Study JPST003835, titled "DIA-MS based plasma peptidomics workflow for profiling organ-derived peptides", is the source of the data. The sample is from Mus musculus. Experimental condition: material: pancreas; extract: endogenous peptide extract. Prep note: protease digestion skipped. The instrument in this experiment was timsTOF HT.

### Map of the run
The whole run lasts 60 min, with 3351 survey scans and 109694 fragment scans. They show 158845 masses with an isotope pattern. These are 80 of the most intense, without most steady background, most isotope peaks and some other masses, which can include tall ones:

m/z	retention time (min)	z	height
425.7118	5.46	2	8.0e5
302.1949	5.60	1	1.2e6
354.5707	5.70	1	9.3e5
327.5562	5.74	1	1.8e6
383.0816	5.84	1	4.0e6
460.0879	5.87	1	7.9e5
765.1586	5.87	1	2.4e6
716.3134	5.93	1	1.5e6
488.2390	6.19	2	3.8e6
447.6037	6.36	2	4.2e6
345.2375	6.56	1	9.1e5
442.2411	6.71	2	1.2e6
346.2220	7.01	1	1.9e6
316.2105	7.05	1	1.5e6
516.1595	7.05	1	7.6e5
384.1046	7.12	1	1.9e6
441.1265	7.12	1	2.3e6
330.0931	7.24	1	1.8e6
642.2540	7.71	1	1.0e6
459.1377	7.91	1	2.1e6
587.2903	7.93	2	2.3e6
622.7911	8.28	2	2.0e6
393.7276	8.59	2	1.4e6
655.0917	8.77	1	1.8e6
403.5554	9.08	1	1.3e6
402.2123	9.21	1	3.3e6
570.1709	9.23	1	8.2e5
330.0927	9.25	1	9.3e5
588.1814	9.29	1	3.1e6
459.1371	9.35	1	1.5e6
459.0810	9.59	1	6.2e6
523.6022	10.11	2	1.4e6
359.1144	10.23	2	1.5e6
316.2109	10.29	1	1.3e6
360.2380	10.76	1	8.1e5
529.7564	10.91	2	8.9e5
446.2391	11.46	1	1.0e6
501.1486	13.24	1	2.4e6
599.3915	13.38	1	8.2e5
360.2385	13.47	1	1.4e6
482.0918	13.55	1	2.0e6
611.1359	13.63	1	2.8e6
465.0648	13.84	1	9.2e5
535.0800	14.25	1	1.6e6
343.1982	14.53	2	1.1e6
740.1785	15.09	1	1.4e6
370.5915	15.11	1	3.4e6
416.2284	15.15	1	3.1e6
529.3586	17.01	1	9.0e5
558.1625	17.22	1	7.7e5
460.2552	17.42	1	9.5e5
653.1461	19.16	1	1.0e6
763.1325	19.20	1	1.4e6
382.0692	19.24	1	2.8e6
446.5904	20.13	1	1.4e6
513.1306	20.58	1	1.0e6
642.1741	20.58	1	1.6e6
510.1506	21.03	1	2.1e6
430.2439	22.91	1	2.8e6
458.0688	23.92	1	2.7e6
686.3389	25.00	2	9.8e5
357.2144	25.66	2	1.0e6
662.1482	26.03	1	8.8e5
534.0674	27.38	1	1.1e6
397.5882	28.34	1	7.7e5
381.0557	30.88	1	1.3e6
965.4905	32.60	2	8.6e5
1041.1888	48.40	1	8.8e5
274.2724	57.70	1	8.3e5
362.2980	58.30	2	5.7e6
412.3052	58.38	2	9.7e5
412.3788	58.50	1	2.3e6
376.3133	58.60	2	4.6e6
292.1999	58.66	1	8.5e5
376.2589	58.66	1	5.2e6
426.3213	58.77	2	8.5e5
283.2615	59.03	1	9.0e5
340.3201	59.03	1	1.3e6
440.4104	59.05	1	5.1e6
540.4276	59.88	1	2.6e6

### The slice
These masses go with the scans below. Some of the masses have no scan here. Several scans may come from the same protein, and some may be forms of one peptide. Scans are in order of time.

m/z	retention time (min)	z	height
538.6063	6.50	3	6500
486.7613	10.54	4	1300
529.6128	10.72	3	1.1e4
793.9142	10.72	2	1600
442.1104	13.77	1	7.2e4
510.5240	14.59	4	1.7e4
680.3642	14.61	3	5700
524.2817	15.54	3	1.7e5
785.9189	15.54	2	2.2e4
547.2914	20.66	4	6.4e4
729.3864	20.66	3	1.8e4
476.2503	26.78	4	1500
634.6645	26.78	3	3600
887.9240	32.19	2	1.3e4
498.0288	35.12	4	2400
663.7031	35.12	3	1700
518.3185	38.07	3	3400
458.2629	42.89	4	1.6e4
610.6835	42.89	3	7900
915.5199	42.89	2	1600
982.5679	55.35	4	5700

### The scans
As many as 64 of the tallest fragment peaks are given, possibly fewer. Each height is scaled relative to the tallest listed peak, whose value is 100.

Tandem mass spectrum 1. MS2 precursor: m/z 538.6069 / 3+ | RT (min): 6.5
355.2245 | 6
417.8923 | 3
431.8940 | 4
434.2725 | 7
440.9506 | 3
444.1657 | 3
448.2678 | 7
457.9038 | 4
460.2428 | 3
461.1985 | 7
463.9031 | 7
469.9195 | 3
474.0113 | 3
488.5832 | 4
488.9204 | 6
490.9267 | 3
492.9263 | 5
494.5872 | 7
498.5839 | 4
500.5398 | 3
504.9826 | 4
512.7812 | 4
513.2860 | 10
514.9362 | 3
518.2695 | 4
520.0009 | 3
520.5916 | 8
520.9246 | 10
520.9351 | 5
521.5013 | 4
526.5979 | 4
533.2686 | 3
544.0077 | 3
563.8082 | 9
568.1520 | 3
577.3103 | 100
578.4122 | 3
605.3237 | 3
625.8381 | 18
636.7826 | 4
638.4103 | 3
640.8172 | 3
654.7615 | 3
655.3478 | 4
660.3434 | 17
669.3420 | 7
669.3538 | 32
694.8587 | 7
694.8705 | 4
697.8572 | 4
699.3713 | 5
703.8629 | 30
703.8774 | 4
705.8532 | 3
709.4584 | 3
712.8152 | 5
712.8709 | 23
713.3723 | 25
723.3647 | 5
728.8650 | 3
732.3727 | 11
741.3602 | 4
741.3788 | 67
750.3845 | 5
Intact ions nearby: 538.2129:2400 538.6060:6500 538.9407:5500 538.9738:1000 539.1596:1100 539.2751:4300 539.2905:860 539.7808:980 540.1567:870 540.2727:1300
Peptide call: PRKKGAAWEEPSSGN
Match confidence: 99%
Protein: Protein RCC2 (Rcc2, Q8BK67)
Assignments: 461.1985 is y5; 638.4103 is b6; 709.4584 is b7; 355.2245 is b7(2+); 448.2678 is b8(2+); 512.7812 is b9(2+); 577.3103 is b10(2+); 625.8381 is b11(2+); 669.3538 is b12(2+); 712.8709 is b13(2+); 741.3788 is b14(2+); 660.3434 is b12-18(2+); 703.8629 is b13-18(2+); 732.3727 is b14-18(2+); 713.3723 is b13(2+) isotope

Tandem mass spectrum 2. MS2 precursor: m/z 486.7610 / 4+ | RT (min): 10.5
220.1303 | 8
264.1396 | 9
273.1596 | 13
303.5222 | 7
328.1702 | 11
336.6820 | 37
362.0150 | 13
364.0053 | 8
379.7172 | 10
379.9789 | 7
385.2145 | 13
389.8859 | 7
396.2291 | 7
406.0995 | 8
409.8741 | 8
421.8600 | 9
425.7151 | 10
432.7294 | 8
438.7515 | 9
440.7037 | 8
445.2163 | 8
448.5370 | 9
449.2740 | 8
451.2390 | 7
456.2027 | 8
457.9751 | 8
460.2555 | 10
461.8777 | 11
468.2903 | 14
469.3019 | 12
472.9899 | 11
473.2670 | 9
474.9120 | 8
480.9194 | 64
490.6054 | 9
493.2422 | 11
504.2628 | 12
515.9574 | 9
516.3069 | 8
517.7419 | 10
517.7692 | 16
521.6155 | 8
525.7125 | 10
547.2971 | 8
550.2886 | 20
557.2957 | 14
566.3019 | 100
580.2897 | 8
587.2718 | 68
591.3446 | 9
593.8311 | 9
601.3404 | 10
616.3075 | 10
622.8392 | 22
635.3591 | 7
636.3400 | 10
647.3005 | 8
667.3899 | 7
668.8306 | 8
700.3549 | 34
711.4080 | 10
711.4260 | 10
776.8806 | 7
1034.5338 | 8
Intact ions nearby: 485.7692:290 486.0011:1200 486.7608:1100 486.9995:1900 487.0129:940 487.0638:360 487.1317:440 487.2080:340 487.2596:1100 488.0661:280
Peptide call: GMRNQILPDAHKDHALK
Match confidence: 90%
Protein: Autophagy-related protein 2 homolog A (Atg2a, Q6P4T0)
Assignments: 468.2903 is y4; 711.4080 is y6; 460.2555 is y8(2+); 1034.5338 is y9; 517.7692 is y9(2+); 566.3019 is y10(2+); 622.8392 is y11(2+); 587.2718 is b5; 700.3549 is b6; 557.2957 is y10-18(2+); 504.2628 is b9-18(2+)

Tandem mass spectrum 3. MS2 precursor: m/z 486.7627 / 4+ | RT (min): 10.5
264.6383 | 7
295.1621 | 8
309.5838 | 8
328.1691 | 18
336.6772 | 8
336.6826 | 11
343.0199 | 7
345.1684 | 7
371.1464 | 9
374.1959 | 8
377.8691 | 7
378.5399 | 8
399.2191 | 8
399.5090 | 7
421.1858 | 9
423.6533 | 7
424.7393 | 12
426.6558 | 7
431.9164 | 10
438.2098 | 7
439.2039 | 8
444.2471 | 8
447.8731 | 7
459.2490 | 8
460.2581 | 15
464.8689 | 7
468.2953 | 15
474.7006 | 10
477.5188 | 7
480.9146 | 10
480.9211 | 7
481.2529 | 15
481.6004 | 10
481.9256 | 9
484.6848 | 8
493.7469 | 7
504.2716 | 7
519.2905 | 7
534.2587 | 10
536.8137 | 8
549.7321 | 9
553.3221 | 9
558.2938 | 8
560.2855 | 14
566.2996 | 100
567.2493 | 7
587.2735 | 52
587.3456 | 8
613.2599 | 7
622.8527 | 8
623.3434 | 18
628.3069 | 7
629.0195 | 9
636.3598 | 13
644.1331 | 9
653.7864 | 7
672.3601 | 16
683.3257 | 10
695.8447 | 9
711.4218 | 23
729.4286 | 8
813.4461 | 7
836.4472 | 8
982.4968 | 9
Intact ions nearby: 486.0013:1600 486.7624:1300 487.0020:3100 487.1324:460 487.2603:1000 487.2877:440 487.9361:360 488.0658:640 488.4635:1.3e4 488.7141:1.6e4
The same precursor as scan 2 and at about the same time. The peaks in common include scan 2's b5, y4, y6, y8(2+), y10(2+) and y11(2+).
Peptide call: GMRNQILPDAHKDHALK
Match confidence: 99%
Protein: Autophagy-related protein 2 homolog A (Atg2a, Q6P4T0)
Assignments: 468.2953 is y4; 711.4218 is y6; 424.7393 is y7(2+); 460.2581 is y8(2+); 566.2996 is y10(2+); 377.8691 is y10(3+); 622.8527 is y11(2+); 345.1684 is b3; 587.2735 is b5; 813.4461 is b7; 683.3257 is b6-17; 672.3601 is b12-18(2+); 421.1858 is int. PDAH

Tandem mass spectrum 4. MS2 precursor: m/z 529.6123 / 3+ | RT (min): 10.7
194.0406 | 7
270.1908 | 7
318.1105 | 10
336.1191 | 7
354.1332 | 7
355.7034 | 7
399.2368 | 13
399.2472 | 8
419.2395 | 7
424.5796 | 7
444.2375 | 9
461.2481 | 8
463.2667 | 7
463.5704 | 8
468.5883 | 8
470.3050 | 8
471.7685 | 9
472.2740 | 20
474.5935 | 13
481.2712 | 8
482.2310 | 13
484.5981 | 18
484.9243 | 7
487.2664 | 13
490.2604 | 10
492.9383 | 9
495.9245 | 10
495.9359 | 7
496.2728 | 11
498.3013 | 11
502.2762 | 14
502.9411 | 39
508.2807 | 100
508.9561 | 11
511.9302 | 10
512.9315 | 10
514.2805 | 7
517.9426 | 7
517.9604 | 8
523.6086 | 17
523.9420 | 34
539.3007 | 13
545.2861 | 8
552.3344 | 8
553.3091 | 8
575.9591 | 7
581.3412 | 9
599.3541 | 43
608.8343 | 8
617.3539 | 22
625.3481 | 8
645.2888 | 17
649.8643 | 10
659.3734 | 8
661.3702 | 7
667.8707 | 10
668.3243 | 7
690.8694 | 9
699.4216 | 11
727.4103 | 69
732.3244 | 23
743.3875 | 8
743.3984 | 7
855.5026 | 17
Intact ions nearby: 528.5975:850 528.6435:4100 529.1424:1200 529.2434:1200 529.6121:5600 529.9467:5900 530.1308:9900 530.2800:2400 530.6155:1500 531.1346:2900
Peptide call: [Acetyl]-SIRVTQKSYKM[Oxidation]ST
Match confidence: 99%
Protein: Keratin, type II cytoskeletal 8 (Krt8, P11679) (or a close relative)
Assignments: 354.1332 is y3; 482.2310 is y4; 645.2888 is y5; 732.3244 is y6; 399.2368 is b3; 498.3013 is b4; 599.3541 is b5; 727.4103 is b6; 855.5026 is b7; 471.7685 is b8(2+); 553.3091 is b9(2+); 617.3539 is b10(2+); 690.8694 is b11(2+); 336.1191 is y3-18; 668.3243 is y6-64; 481.2712 is b4-17; 581.3412 is b5-18; 463.2667 is b8-17(2+); 608.8343 is b10-17(2+); 508.2807 is precursor-64(3+); 523.6086 is precursor-18(3+); 523.9420 is precursor-17(3+)

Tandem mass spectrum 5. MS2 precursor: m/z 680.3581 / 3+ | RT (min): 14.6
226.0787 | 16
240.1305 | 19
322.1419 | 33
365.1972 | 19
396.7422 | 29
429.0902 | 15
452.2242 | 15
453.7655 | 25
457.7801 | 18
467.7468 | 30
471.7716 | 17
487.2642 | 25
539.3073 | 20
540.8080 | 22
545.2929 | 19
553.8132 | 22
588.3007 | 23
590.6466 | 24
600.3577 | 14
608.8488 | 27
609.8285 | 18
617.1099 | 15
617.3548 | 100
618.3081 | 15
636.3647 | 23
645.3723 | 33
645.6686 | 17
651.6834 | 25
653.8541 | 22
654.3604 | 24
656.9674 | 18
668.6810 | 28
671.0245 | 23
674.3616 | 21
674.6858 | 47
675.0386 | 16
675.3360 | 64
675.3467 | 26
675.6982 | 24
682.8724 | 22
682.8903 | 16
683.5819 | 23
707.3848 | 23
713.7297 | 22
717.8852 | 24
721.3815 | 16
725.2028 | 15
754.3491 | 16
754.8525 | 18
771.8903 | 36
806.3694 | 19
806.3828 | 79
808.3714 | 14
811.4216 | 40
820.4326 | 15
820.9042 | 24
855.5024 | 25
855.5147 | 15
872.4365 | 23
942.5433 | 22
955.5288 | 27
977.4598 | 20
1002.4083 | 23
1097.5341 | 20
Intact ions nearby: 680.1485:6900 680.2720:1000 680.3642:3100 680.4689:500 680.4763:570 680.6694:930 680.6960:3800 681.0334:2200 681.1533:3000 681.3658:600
Relative to scan 4, the neutral mass is about 452.24 Da heavier. The peaks in common include that scan's b7, b8(2+) and b10(2+). Shifted by that mass: scan 4's y3 to 806.3828 (y8 here), y5 to 1097.5341 (y10 here).
Peptide call: [Acetyl]-SIRVTQKSYKMSTSGPRA
Match confidence: 90%
Protein: Keratin, type II cytoskeletal 8 (Krt8, P11679) (or a close relative)
Assignments: 487.2642 is y5; 588.3007 is y6; 675.3467 is y7; 806.3828 is y8; 467.7468 is y9(2+); 1097.5341 is y10; 955.5288 is y17(2+); 855.5024 is b7; 942.5433 is b8; 471.7716 is b8(2+); 617.3548 is b10(2+); 682.8724 is b11(2+); 820.4326 is b14(2+); 608.8488 is b10-17(2+); 717.8852 is b12-17(2+); 811.4216 is b14-18(2+); 674.3616 is precursor-18(3+); 674.6858 is precursor-17(3+)

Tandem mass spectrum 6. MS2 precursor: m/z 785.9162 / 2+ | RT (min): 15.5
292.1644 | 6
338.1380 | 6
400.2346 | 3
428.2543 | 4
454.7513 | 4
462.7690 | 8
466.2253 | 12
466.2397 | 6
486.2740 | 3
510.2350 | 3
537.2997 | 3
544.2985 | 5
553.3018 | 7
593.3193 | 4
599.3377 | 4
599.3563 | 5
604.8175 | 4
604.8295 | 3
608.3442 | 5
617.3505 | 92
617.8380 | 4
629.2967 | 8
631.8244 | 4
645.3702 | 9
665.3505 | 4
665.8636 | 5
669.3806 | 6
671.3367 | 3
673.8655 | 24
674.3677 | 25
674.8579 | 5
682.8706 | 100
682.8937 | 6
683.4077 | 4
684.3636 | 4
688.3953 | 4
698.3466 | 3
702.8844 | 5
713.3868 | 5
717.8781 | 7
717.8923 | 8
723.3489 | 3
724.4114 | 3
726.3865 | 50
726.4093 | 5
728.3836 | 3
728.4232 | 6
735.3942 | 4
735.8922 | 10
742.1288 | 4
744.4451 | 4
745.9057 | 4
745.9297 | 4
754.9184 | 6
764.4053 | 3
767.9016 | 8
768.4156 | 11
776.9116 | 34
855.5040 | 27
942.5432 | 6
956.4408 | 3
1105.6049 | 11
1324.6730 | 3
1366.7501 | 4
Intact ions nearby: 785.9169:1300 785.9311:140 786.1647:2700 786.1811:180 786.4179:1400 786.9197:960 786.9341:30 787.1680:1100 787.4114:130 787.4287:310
Against scan 4, the neutral mass is about 16.00 Da lighter. Recurring here: that scan's b5, b7, b9(2+) and b10(2+). Shifted by that mass, divided by the ion's charge: scan 4's b11(2+) to 682.8706, y3 to 338.1380, y4 to 466.2397, y5 to 629.2967.
Peptide call: [Acetyl]-SIRVTQKSYKMST
Match confidence: 99%
Protein: Keratin, type II cytoskeletal 8 (Krt8, P11679) (or a close relative)
Assignments: 338.1380 is y3; 466.2397 is y4; 629.2967 is y5; 599.3563 is b5; 855.5040 is b7; 428.2543 is b7(2+); 942.5432 is b8; 1105.6049 is b9; 553.3018 is b9(2+); 617.3505 is b10(2+); 682.8706 is b11(2+); 726.3865 is b12(2+); 462.7690 is b8-18(2+); 544.2985 is b9-18(2+); 608.3442 is b10-18(2+); 673.8655 is b11-18(2+); 717.8781 is b12-17(2+); 776.9116 is precursor-18(2+); 292.1644 is int. YK; 510.2350 is int. SYKM; 674.3677 is b11-18(2+) isotope

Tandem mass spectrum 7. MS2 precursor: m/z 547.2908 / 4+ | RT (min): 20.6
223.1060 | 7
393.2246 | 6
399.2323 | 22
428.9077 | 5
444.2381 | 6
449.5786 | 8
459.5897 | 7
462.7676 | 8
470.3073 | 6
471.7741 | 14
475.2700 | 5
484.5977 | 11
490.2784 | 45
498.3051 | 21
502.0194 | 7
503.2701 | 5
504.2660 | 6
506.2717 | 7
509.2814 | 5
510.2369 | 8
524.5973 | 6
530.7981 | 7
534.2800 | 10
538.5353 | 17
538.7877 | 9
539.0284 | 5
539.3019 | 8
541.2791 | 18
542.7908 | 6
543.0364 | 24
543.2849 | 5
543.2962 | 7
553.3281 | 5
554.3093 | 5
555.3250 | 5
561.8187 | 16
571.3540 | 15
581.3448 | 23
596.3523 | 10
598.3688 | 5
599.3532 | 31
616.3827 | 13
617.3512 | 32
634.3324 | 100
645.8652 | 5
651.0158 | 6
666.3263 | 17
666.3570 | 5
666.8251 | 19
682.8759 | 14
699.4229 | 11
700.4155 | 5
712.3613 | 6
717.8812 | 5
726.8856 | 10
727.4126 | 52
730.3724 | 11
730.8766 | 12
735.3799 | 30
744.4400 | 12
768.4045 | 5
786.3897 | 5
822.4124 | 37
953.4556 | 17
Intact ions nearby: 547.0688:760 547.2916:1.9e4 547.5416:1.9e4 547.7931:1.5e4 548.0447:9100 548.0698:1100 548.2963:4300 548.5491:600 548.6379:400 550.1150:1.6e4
Compared with scan 5, the neutral mass is about 147.08 Da heavier. Shared peaks include scan 5's b8(2+), b10(2+) and b11(2+). Shifted by that mass, divided by the ion's charge: scan 5's y5 to 634.3324 (y6 here), y6 to 735.3799 (y7 here), y7 to 822.4124 (y8 here), y8 to 953.4556 (y9 here), y9(2+) to 541.2791 (y10(2+) here).
Peptide call: [Acetyl]-SIRVTQKSYKMSTSGPRAF
Match confidence: 99%
Protein: Keratin, type II cytoskeletal 8 (Krt8, P11679) (or a close relative)
Assignments: 393.2246 is y3; 490.2784 is y4; 634.3324 is y6; 735.3799 is y7; 822.4124 is y8; 953.4556 is y9; 541.2791 is y10(2+); 666.3263 is y12(2+); 730.3724 is y13(2+); 399.2323 is b3; 498.3051 is b4; 599.3532 is b5; 727.4126 is b6; 471.7741 is b8(2+); 617.3512 is b10(2+); 682.8759 is b11(2+); 484.5977 is b12(3+); 581.3448 is b5-18; 462.7676 is b8-18(2+); 717.8812 is b12-17(2+); 768.4045 is b13-17(2+); 470.3073 is a4; 571.3540 is a5; 542.7908 is precursor-18(4+); 543.0364 is precursor-17(4+); 510.2369 is int. SYKM; 543.2849 is precursor-17(4+) isotope; 666.8251 is y12(2+) isotope; 730.8766 is y13(2+) isotope

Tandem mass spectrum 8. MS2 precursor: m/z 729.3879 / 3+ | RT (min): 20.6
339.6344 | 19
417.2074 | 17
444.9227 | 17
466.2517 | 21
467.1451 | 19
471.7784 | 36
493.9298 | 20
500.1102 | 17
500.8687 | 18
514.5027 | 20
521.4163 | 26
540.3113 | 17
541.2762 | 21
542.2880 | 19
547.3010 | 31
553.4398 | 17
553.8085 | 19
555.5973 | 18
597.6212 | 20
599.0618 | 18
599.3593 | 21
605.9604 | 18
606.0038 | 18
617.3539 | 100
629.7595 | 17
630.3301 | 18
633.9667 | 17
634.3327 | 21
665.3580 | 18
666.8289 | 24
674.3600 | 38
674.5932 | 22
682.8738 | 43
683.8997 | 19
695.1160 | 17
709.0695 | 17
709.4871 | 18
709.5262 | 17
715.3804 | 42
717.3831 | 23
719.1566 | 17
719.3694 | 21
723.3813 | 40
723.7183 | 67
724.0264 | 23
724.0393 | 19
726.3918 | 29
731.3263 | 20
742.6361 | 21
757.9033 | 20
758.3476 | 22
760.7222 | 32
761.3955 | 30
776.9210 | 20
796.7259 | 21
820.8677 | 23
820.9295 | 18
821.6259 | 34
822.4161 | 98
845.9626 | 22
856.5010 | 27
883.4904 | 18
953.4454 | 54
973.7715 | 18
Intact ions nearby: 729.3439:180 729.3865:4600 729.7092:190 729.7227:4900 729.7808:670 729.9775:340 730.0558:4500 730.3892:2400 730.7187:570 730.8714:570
Same neutral mass as scan 7, at another charge and at about the same time. Recurring here: that scan's b5, b8(2+), b10(2+), b11(2+), y6, y8, y9 and y10(2+).
Peptide call: [Acetyl]-SIRVTQKSYKMSTSGPRAF
Match confidence: 90%
Protein: Keratin, type II cytoskeletal 8 (Krt8, P11679) (or a close relative)
Assignments: 547.3010 is y5; 634.3327 is y6; 822.4161 is y8; 953.4454 is y9; 541.2762 is y10(2+); 599.3593 is b5; 471.7784 is b8(2+); 617.3539 is b10(2+); 682.8738 is b11(2+); 726.3918 is b12(2+); 776.9210 is b13(2+); 674.3600 is b11-17(2+); 717.3831 is b12-18(2+); 723.3813 is precursor-18(3+); 723.7183 is precursor-17(3+)

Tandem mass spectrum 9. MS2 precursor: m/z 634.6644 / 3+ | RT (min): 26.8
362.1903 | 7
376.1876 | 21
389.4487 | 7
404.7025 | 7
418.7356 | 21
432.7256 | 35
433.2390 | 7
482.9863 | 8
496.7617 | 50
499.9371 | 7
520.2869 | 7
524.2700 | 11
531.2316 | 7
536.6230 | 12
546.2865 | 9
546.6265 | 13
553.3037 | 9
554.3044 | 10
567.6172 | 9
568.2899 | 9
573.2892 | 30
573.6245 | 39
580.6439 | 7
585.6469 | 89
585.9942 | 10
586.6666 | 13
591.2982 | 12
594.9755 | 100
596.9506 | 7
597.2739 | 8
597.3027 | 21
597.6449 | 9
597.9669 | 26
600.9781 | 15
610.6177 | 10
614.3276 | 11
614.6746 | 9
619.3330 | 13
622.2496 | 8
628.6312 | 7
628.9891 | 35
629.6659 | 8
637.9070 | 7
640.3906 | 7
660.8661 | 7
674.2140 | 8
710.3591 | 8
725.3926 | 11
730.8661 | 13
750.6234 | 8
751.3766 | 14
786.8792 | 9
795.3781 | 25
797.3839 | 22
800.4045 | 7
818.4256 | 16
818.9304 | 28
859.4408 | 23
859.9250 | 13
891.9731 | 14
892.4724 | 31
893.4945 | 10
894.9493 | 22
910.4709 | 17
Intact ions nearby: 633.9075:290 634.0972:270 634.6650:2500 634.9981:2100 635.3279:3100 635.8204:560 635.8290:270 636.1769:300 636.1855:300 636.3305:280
Peptide call: LAKEGDHLQISKEWFT
Match confidence: 99%
Protein: Palmitoyl-protein thioesterase 1 (Ppt1, O88531)
Assignments: 710.3591 is y5; 797.3839 is y6; 910.4709 is y7; 730.8661 is y12(2+); 795.3781 is y13(2+); 859.4408 is y14(2+); 573.2892 is y14(3+); 894.9493 is y15(2+); 751.3766 is b7; 376.1876 is b7(2+); 432.7256 is b8(2+); 496.7617 is b9(2+); 553.3037 is b10(2+); 660.8661 is b12(2+); 725.3926 is b13(2+); 818.4256 is b14(2+); 891.9731 is b15(2+); 892.4724 is y7-18; 786.8792 is y13-17(2+); 628.9891 is precursor-17(3+); 573.6245 is y14(3+) isotope; 818.9304 is b14(2+) isotope

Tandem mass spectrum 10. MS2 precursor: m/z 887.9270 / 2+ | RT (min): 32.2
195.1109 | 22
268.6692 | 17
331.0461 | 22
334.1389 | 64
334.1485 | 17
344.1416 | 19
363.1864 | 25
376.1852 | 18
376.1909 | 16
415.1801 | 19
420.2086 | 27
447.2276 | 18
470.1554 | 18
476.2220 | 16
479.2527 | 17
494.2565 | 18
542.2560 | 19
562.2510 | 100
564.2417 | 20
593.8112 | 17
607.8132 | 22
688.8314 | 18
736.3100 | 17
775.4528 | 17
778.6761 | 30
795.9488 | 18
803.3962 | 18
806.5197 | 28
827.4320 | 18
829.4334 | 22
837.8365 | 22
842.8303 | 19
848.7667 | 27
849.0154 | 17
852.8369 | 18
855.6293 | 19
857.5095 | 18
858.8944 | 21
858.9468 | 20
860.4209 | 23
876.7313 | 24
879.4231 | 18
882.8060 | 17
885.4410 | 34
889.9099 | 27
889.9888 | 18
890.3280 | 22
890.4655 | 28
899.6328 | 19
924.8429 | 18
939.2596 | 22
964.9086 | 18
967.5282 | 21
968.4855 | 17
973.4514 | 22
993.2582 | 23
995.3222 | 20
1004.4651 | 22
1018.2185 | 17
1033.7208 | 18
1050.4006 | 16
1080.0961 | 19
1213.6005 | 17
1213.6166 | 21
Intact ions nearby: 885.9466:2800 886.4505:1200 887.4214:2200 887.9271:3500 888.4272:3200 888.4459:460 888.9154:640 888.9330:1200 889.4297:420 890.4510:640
Peptide call: FADLDPLSNPDAVGKTD
Match confidence: 90%
Protein: Islet cell autoantigen 1 (Ica1, P97411)
Assignments: 363.1864 is y3; 420.2086 is y4; 1213.6005 is y12; 334.1389 is b3; 447.2276 is b4; 562.2510 is b5; 973.4514 is b9; 879.4231 is precursor-17(2+); 344.1416 is int. DLD; 415.1801 is int. ADLD

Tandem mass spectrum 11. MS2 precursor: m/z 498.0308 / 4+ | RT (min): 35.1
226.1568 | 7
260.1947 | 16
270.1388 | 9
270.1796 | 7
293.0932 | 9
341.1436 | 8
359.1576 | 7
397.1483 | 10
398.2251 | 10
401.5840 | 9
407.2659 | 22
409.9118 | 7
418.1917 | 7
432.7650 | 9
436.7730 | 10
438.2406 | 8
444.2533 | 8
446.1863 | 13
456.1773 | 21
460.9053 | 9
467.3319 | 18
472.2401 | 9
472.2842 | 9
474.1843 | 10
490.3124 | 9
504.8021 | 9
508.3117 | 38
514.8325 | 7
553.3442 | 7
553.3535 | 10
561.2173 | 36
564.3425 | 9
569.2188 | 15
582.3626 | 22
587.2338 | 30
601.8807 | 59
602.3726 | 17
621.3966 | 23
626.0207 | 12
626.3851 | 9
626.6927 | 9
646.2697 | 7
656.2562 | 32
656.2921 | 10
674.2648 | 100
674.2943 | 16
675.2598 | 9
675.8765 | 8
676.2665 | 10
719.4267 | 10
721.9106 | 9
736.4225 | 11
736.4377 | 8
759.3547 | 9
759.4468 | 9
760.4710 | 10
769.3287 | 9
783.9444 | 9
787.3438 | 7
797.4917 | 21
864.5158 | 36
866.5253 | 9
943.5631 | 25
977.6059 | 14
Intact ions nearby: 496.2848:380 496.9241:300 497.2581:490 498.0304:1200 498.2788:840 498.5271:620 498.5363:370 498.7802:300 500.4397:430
Peptide call: [Acetyl]-ADDKDSLPKLKDLTFLK
Match confidence: 99%
Protein: Predicted gene, 58354 (Gm58354, A0AAQ4VMW9)
Assignments: 260.1947 is y2; 407.2659 is y3; 508.3117 is y4; 621.3966 is y5; 736.4225 is y6; 864.5158 is y7; 432.7650 is y7(2+); 977.6059 is y8; 553.3535 is y9(2+); 601.8807 is y10(2+); 401.5840 is y10(3+); 759.4468 is y13(2+); 626.0207 is y16(3+); 587.2338 is b5; 674.2648 is b6; 787.3438 is b7; 569.2188 is b5-18; 656.2562 is b6-18; 769.3287 is b7-18; 646.2697 is a6; 759.3547 is a7; 226.1568 is int. PK; 359.1576 is int. DDK; 446.1863 is int. DKDS; 467.3319 is int. PKLK; 474.1843 is int. DDKD; 582.3626 is int. PKLKD

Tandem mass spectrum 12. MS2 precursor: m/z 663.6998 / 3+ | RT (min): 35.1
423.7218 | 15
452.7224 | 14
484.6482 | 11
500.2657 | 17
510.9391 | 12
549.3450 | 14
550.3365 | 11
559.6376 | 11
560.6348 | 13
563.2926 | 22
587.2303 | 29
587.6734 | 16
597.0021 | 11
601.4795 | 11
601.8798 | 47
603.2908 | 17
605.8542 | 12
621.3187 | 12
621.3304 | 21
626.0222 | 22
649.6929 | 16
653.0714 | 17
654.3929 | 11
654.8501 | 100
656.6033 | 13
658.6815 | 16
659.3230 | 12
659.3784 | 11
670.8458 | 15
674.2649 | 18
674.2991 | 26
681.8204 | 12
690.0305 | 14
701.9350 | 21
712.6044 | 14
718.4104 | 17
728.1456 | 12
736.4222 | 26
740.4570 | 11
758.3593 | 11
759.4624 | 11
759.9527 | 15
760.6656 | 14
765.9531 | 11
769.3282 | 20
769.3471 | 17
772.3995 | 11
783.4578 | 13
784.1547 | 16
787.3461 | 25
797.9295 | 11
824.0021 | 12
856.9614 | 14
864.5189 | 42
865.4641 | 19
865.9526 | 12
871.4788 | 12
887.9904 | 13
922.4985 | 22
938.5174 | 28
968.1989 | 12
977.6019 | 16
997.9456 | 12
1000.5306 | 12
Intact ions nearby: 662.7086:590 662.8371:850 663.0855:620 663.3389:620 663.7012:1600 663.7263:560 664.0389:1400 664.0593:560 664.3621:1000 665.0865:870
The same neutral mass as scan 11, in a different charge state and at about the same time. Recurring here: that scan's b5, b6, b7, y6, y7, y8, y10(2+) and y16(3+).
Peptide call: [Acetyl]-ADDKDSLPKLKDLTFLK
Match confidence: 99%
Protein: Predicted gene, 58354 (Gm58354, A0AAQ4VMW9)
Assignments: 736.4222 is y6; 864.5189 is y7; 977.6019 is y8; 601.8798 is y10(2+); 701.9350 is y12(2+); 587.6734 is y15(3+); 938.5174 is y16(2+); 626.0222 is y16(3+); 587.2303 is b5; 674.2649 is b6; 787.3461 is b7; 563.2926 is b10(2+); 865.4641 is b15(2+); 718.4104 is y6-18; 769.3282 is b7-18

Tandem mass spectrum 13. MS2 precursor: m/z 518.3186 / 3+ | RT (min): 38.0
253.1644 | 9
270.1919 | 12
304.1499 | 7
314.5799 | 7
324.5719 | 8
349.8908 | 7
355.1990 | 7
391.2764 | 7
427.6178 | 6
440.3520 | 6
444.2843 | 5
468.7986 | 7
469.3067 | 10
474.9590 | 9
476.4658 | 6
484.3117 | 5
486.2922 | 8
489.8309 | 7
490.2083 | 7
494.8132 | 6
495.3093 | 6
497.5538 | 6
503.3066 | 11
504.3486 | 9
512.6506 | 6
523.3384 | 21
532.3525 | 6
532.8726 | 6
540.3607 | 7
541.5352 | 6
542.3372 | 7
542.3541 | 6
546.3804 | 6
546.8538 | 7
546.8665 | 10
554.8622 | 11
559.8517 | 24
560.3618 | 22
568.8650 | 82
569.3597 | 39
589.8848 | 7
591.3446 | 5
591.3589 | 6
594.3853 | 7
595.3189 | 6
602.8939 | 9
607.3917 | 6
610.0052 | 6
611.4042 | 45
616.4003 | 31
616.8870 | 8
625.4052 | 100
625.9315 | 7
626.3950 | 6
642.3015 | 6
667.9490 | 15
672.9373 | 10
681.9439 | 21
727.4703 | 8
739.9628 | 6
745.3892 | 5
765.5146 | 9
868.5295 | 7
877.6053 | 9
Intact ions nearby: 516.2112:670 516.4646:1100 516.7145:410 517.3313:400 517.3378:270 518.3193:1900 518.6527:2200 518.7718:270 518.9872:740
Peptide call: LRPGVKLTLSALIDG
Match confidence: 90%
Protein: Non-selective voltage-gated ion channel VDAC3 (Vdac3, Q60931)
Assignments: 304.1499 is y3; 270.1919 is b2; 523.3384 is b5; 489.8309 is b9(2+); 568.8650 is b11(2+); 625.4052 is b12(2+); 681.9439 is b13(2+); 253.1644 is b2-17; 559.8517 is b11-18(2+); 616.4003 is b12-18(2+); 616.8870 is b12-17(2+); 672.9373 is b13-18(2+); 512.6506 is precursor-17(3+)

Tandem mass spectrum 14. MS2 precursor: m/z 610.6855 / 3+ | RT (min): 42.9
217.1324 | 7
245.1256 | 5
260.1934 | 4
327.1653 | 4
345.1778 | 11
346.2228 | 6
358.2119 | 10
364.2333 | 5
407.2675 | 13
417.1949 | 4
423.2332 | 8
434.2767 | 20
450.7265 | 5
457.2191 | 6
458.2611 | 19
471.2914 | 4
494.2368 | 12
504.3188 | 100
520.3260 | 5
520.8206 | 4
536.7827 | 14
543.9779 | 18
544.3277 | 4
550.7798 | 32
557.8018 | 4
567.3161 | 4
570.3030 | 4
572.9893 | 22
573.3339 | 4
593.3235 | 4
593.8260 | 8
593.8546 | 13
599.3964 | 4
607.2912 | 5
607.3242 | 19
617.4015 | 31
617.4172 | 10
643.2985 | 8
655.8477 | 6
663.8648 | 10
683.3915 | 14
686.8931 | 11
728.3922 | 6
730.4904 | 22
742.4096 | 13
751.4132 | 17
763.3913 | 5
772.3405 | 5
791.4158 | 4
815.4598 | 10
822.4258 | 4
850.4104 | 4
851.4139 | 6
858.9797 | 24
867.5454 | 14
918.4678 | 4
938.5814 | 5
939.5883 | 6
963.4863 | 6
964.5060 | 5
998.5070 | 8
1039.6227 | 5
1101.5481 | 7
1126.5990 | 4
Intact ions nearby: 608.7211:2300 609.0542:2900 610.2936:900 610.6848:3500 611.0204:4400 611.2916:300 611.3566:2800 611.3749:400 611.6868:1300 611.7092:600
Peptide call: ISKEWFTAHIIPFLK
Match confidence: 99%
Protein: Palmitoyl-protein thioesterase 1 (Ppt1, O88531)
Assignments: 260.1934 is y2; 407.2675 is y3; 504.3188 is y4; 617.4015 is y5; 730.4904 is y6; 867.5454 is y7; 434.2767 is y7(2+); 938.5814 is y8; 1039.6227 is y9; 520.3260 is y9(2+); 593.8546 is y10(2+); 686.8931 is y11(2+); 751.4132 is y12(2+); 815.4598 is y13(2+); 543.9779 is y13(3+); 858.9797 is y14(2+); 572.9893 is y14(3+); 458.2611 is b4; 791.4158 is b6; 963.4863 is b8; 550.7798 is b9(2+); 607.3242 is b10(2+); 663.8648 is b11(2+); 742.4096 is y12-18(2+); 327.1653 is int. SKE-18; 345.1778 is int. SKE; 358.2119 is int. IPF; 364.2333 is int. HII; 423.2332 is int. TAHI; 457.2191 is int. FTAH; 939.5883 is y8 isotope

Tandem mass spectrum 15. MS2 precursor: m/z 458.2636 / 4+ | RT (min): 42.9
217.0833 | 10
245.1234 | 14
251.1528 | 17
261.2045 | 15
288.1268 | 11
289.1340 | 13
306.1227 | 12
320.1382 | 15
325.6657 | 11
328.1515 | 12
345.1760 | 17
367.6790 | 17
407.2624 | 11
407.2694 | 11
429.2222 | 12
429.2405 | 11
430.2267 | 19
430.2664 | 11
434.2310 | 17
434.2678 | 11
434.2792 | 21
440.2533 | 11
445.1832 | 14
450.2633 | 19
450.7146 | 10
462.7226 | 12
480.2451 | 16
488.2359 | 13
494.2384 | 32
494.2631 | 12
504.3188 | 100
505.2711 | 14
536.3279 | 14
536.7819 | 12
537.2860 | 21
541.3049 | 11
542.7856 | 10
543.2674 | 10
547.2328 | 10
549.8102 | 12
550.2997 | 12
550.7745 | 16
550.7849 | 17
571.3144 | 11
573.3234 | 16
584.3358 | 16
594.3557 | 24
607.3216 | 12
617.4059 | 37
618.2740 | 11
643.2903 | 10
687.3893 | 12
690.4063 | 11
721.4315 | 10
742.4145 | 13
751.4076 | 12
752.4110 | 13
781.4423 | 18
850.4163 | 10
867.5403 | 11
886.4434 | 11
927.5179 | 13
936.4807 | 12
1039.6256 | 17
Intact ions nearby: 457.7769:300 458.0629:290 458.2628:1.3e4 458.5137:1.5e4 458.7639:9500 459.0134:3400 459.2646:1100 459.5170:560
The same neutral mass as scan 14, in a different charge state and at about the same time. Recurring here: scan 14's b10(2+), y3, y4, y5, y7, y7(2+), y9 and y12(2+).
Peptide call: ISKEWFTAHIIPFLK
Match confidence: 99%
Protein: Palmitoyl-protein thioesterase 1 (Ppt1, O88531)
Assignments: 407.2624 is y3; 504.3188 is y4; 617.4059 is y5; 867.5403 is y7; 434.2792 is y7(2+); 1039.6256 is y9; 751.4076 is y12(2+); 550.7849 is b9(2+); 607.3216 is b10(2+); 742.4145 is y12-18(2+); 440.2533 is b4-18; 345.1760 is int. SKE

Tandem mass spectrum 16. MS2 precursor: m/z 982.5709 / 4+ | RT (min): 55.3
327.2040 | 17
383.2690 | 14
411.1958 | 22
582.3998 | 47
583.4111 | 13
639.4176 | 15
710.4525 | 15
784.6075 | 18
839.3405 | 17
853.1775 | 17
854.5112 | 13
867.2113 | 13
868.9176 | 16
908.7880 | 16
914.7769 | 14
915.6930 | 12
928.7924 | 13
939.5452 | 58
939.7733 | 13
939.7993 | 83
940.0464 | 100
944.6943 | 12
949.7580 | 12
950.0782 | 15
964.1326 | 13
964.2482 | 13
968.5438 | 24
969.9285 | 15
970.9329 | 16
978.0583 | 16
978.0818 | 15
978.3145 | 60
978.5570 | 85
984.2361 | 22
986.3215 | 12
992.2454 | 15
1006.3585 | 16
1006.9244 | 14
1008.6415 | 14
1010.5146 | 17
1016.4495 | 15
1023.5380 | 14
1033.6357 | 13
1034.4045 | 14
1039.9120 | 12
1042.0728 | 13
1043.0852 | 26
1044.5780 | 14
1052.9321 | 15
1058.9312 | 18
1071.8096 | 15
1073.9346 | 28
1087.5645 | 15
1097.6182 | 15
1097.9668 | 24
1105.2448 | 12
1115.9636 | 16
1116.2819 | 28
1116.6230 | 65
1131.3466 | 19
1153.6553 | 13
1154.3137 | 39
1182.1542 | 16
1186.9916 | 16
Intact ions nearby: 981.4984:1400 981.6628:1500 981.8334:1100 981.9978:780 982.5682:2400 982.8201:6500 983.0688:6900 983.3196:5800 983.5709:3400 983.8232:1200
Peptide call: unidentified

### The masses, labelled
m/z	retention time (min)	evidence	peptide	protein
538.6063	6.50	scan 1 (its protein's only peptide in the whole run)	PRKKGAAWEEPSSGN	Rcc2 (rests on one peptide)
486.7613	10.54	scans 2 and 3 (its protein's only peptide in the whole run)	GMRNQILPDAHKDHALK	Atg2a (rests on one peptide)
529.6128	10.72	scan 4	[Acetyl]-SIRVTQKSYKM[Oxidation]ST	Krt8 (or a close relative)
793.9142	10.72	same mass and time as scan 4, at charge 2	[Acetyl]-SIRVTQKSYKM[Oxidation]ST	Krt8 (or a close relative)
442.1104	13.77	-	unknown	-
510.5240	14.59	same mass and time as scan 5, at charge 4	[Acetyl]-SIRVTQKSYKMSTSGPRA	Krt8 (or a close relative)
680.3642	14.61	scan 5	[Acetyl]-SIRVTQKSYKMSTSGPRA	Krt8 (or a close relative)
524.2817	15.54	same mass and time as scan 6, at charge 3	[Acetyl]-SIRVTQKSYKMST	Krt8 (or a close relative)
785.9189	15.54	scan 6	[Acetyl]-SIRVTQKSYKMST	Krt8 (or a close relative)
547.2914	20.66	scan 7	[Acetyl]-SIRVTQKSYKMSTSGPRAF	Krt8 (or a close relative)
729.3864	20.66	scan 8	[Acetyl]-SIRVTQKSYKMSTSGPRAF	Krt8 (or a close relative)
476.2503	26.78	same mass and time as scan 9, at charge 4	LAKEGDHLQISKEWFT	Ppt1
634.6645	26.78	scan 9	LAKEGDHLQISKEWFT	Ppt1
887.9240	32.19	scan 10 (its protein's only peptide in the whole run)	FADLDPLSNPDAVGKTD	Ica1 (rests on one peptide)
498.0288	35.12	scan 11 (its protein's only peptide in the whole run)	[Acetyl]-ADDKDSLPKLKDLTFLK	Predicted gene, 58354 (A0AAQ4VMW9) (rests on one peptide)
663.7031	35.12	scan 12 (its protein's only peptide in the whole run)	[Acetyl]-ADDKDSLPKLKDLTFLK	Predicted gene, 58354 (A0AAQ4VMW9) (rests on one peptide)
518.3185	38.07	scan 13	LRPGVKLTLSALIDG	Vdac3
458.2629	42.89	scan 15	ISKEWFTAHIIPFLK	Ppt1
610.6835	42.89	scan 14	ISKEWFTAHIIPFLK	Ppt1
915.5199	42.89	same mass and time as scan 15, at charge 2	ISKEWFTAHIIPFLK	Ppt1
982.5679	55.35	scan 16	unknown	-

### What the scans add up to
- Scans 4, 5, 6, 7 and 8: 3 peptides of Keratin, type II cytoskeletal 8 (Krt8, P11679). These scans cover residues 2-20 of its 490 residues.
- Scans 9, 14 and 15: 2 peptides of Palmitoyl-protein thioesterase 1 (Ppt1, O88531). These scans cover residues 283-306 of its 306 residues.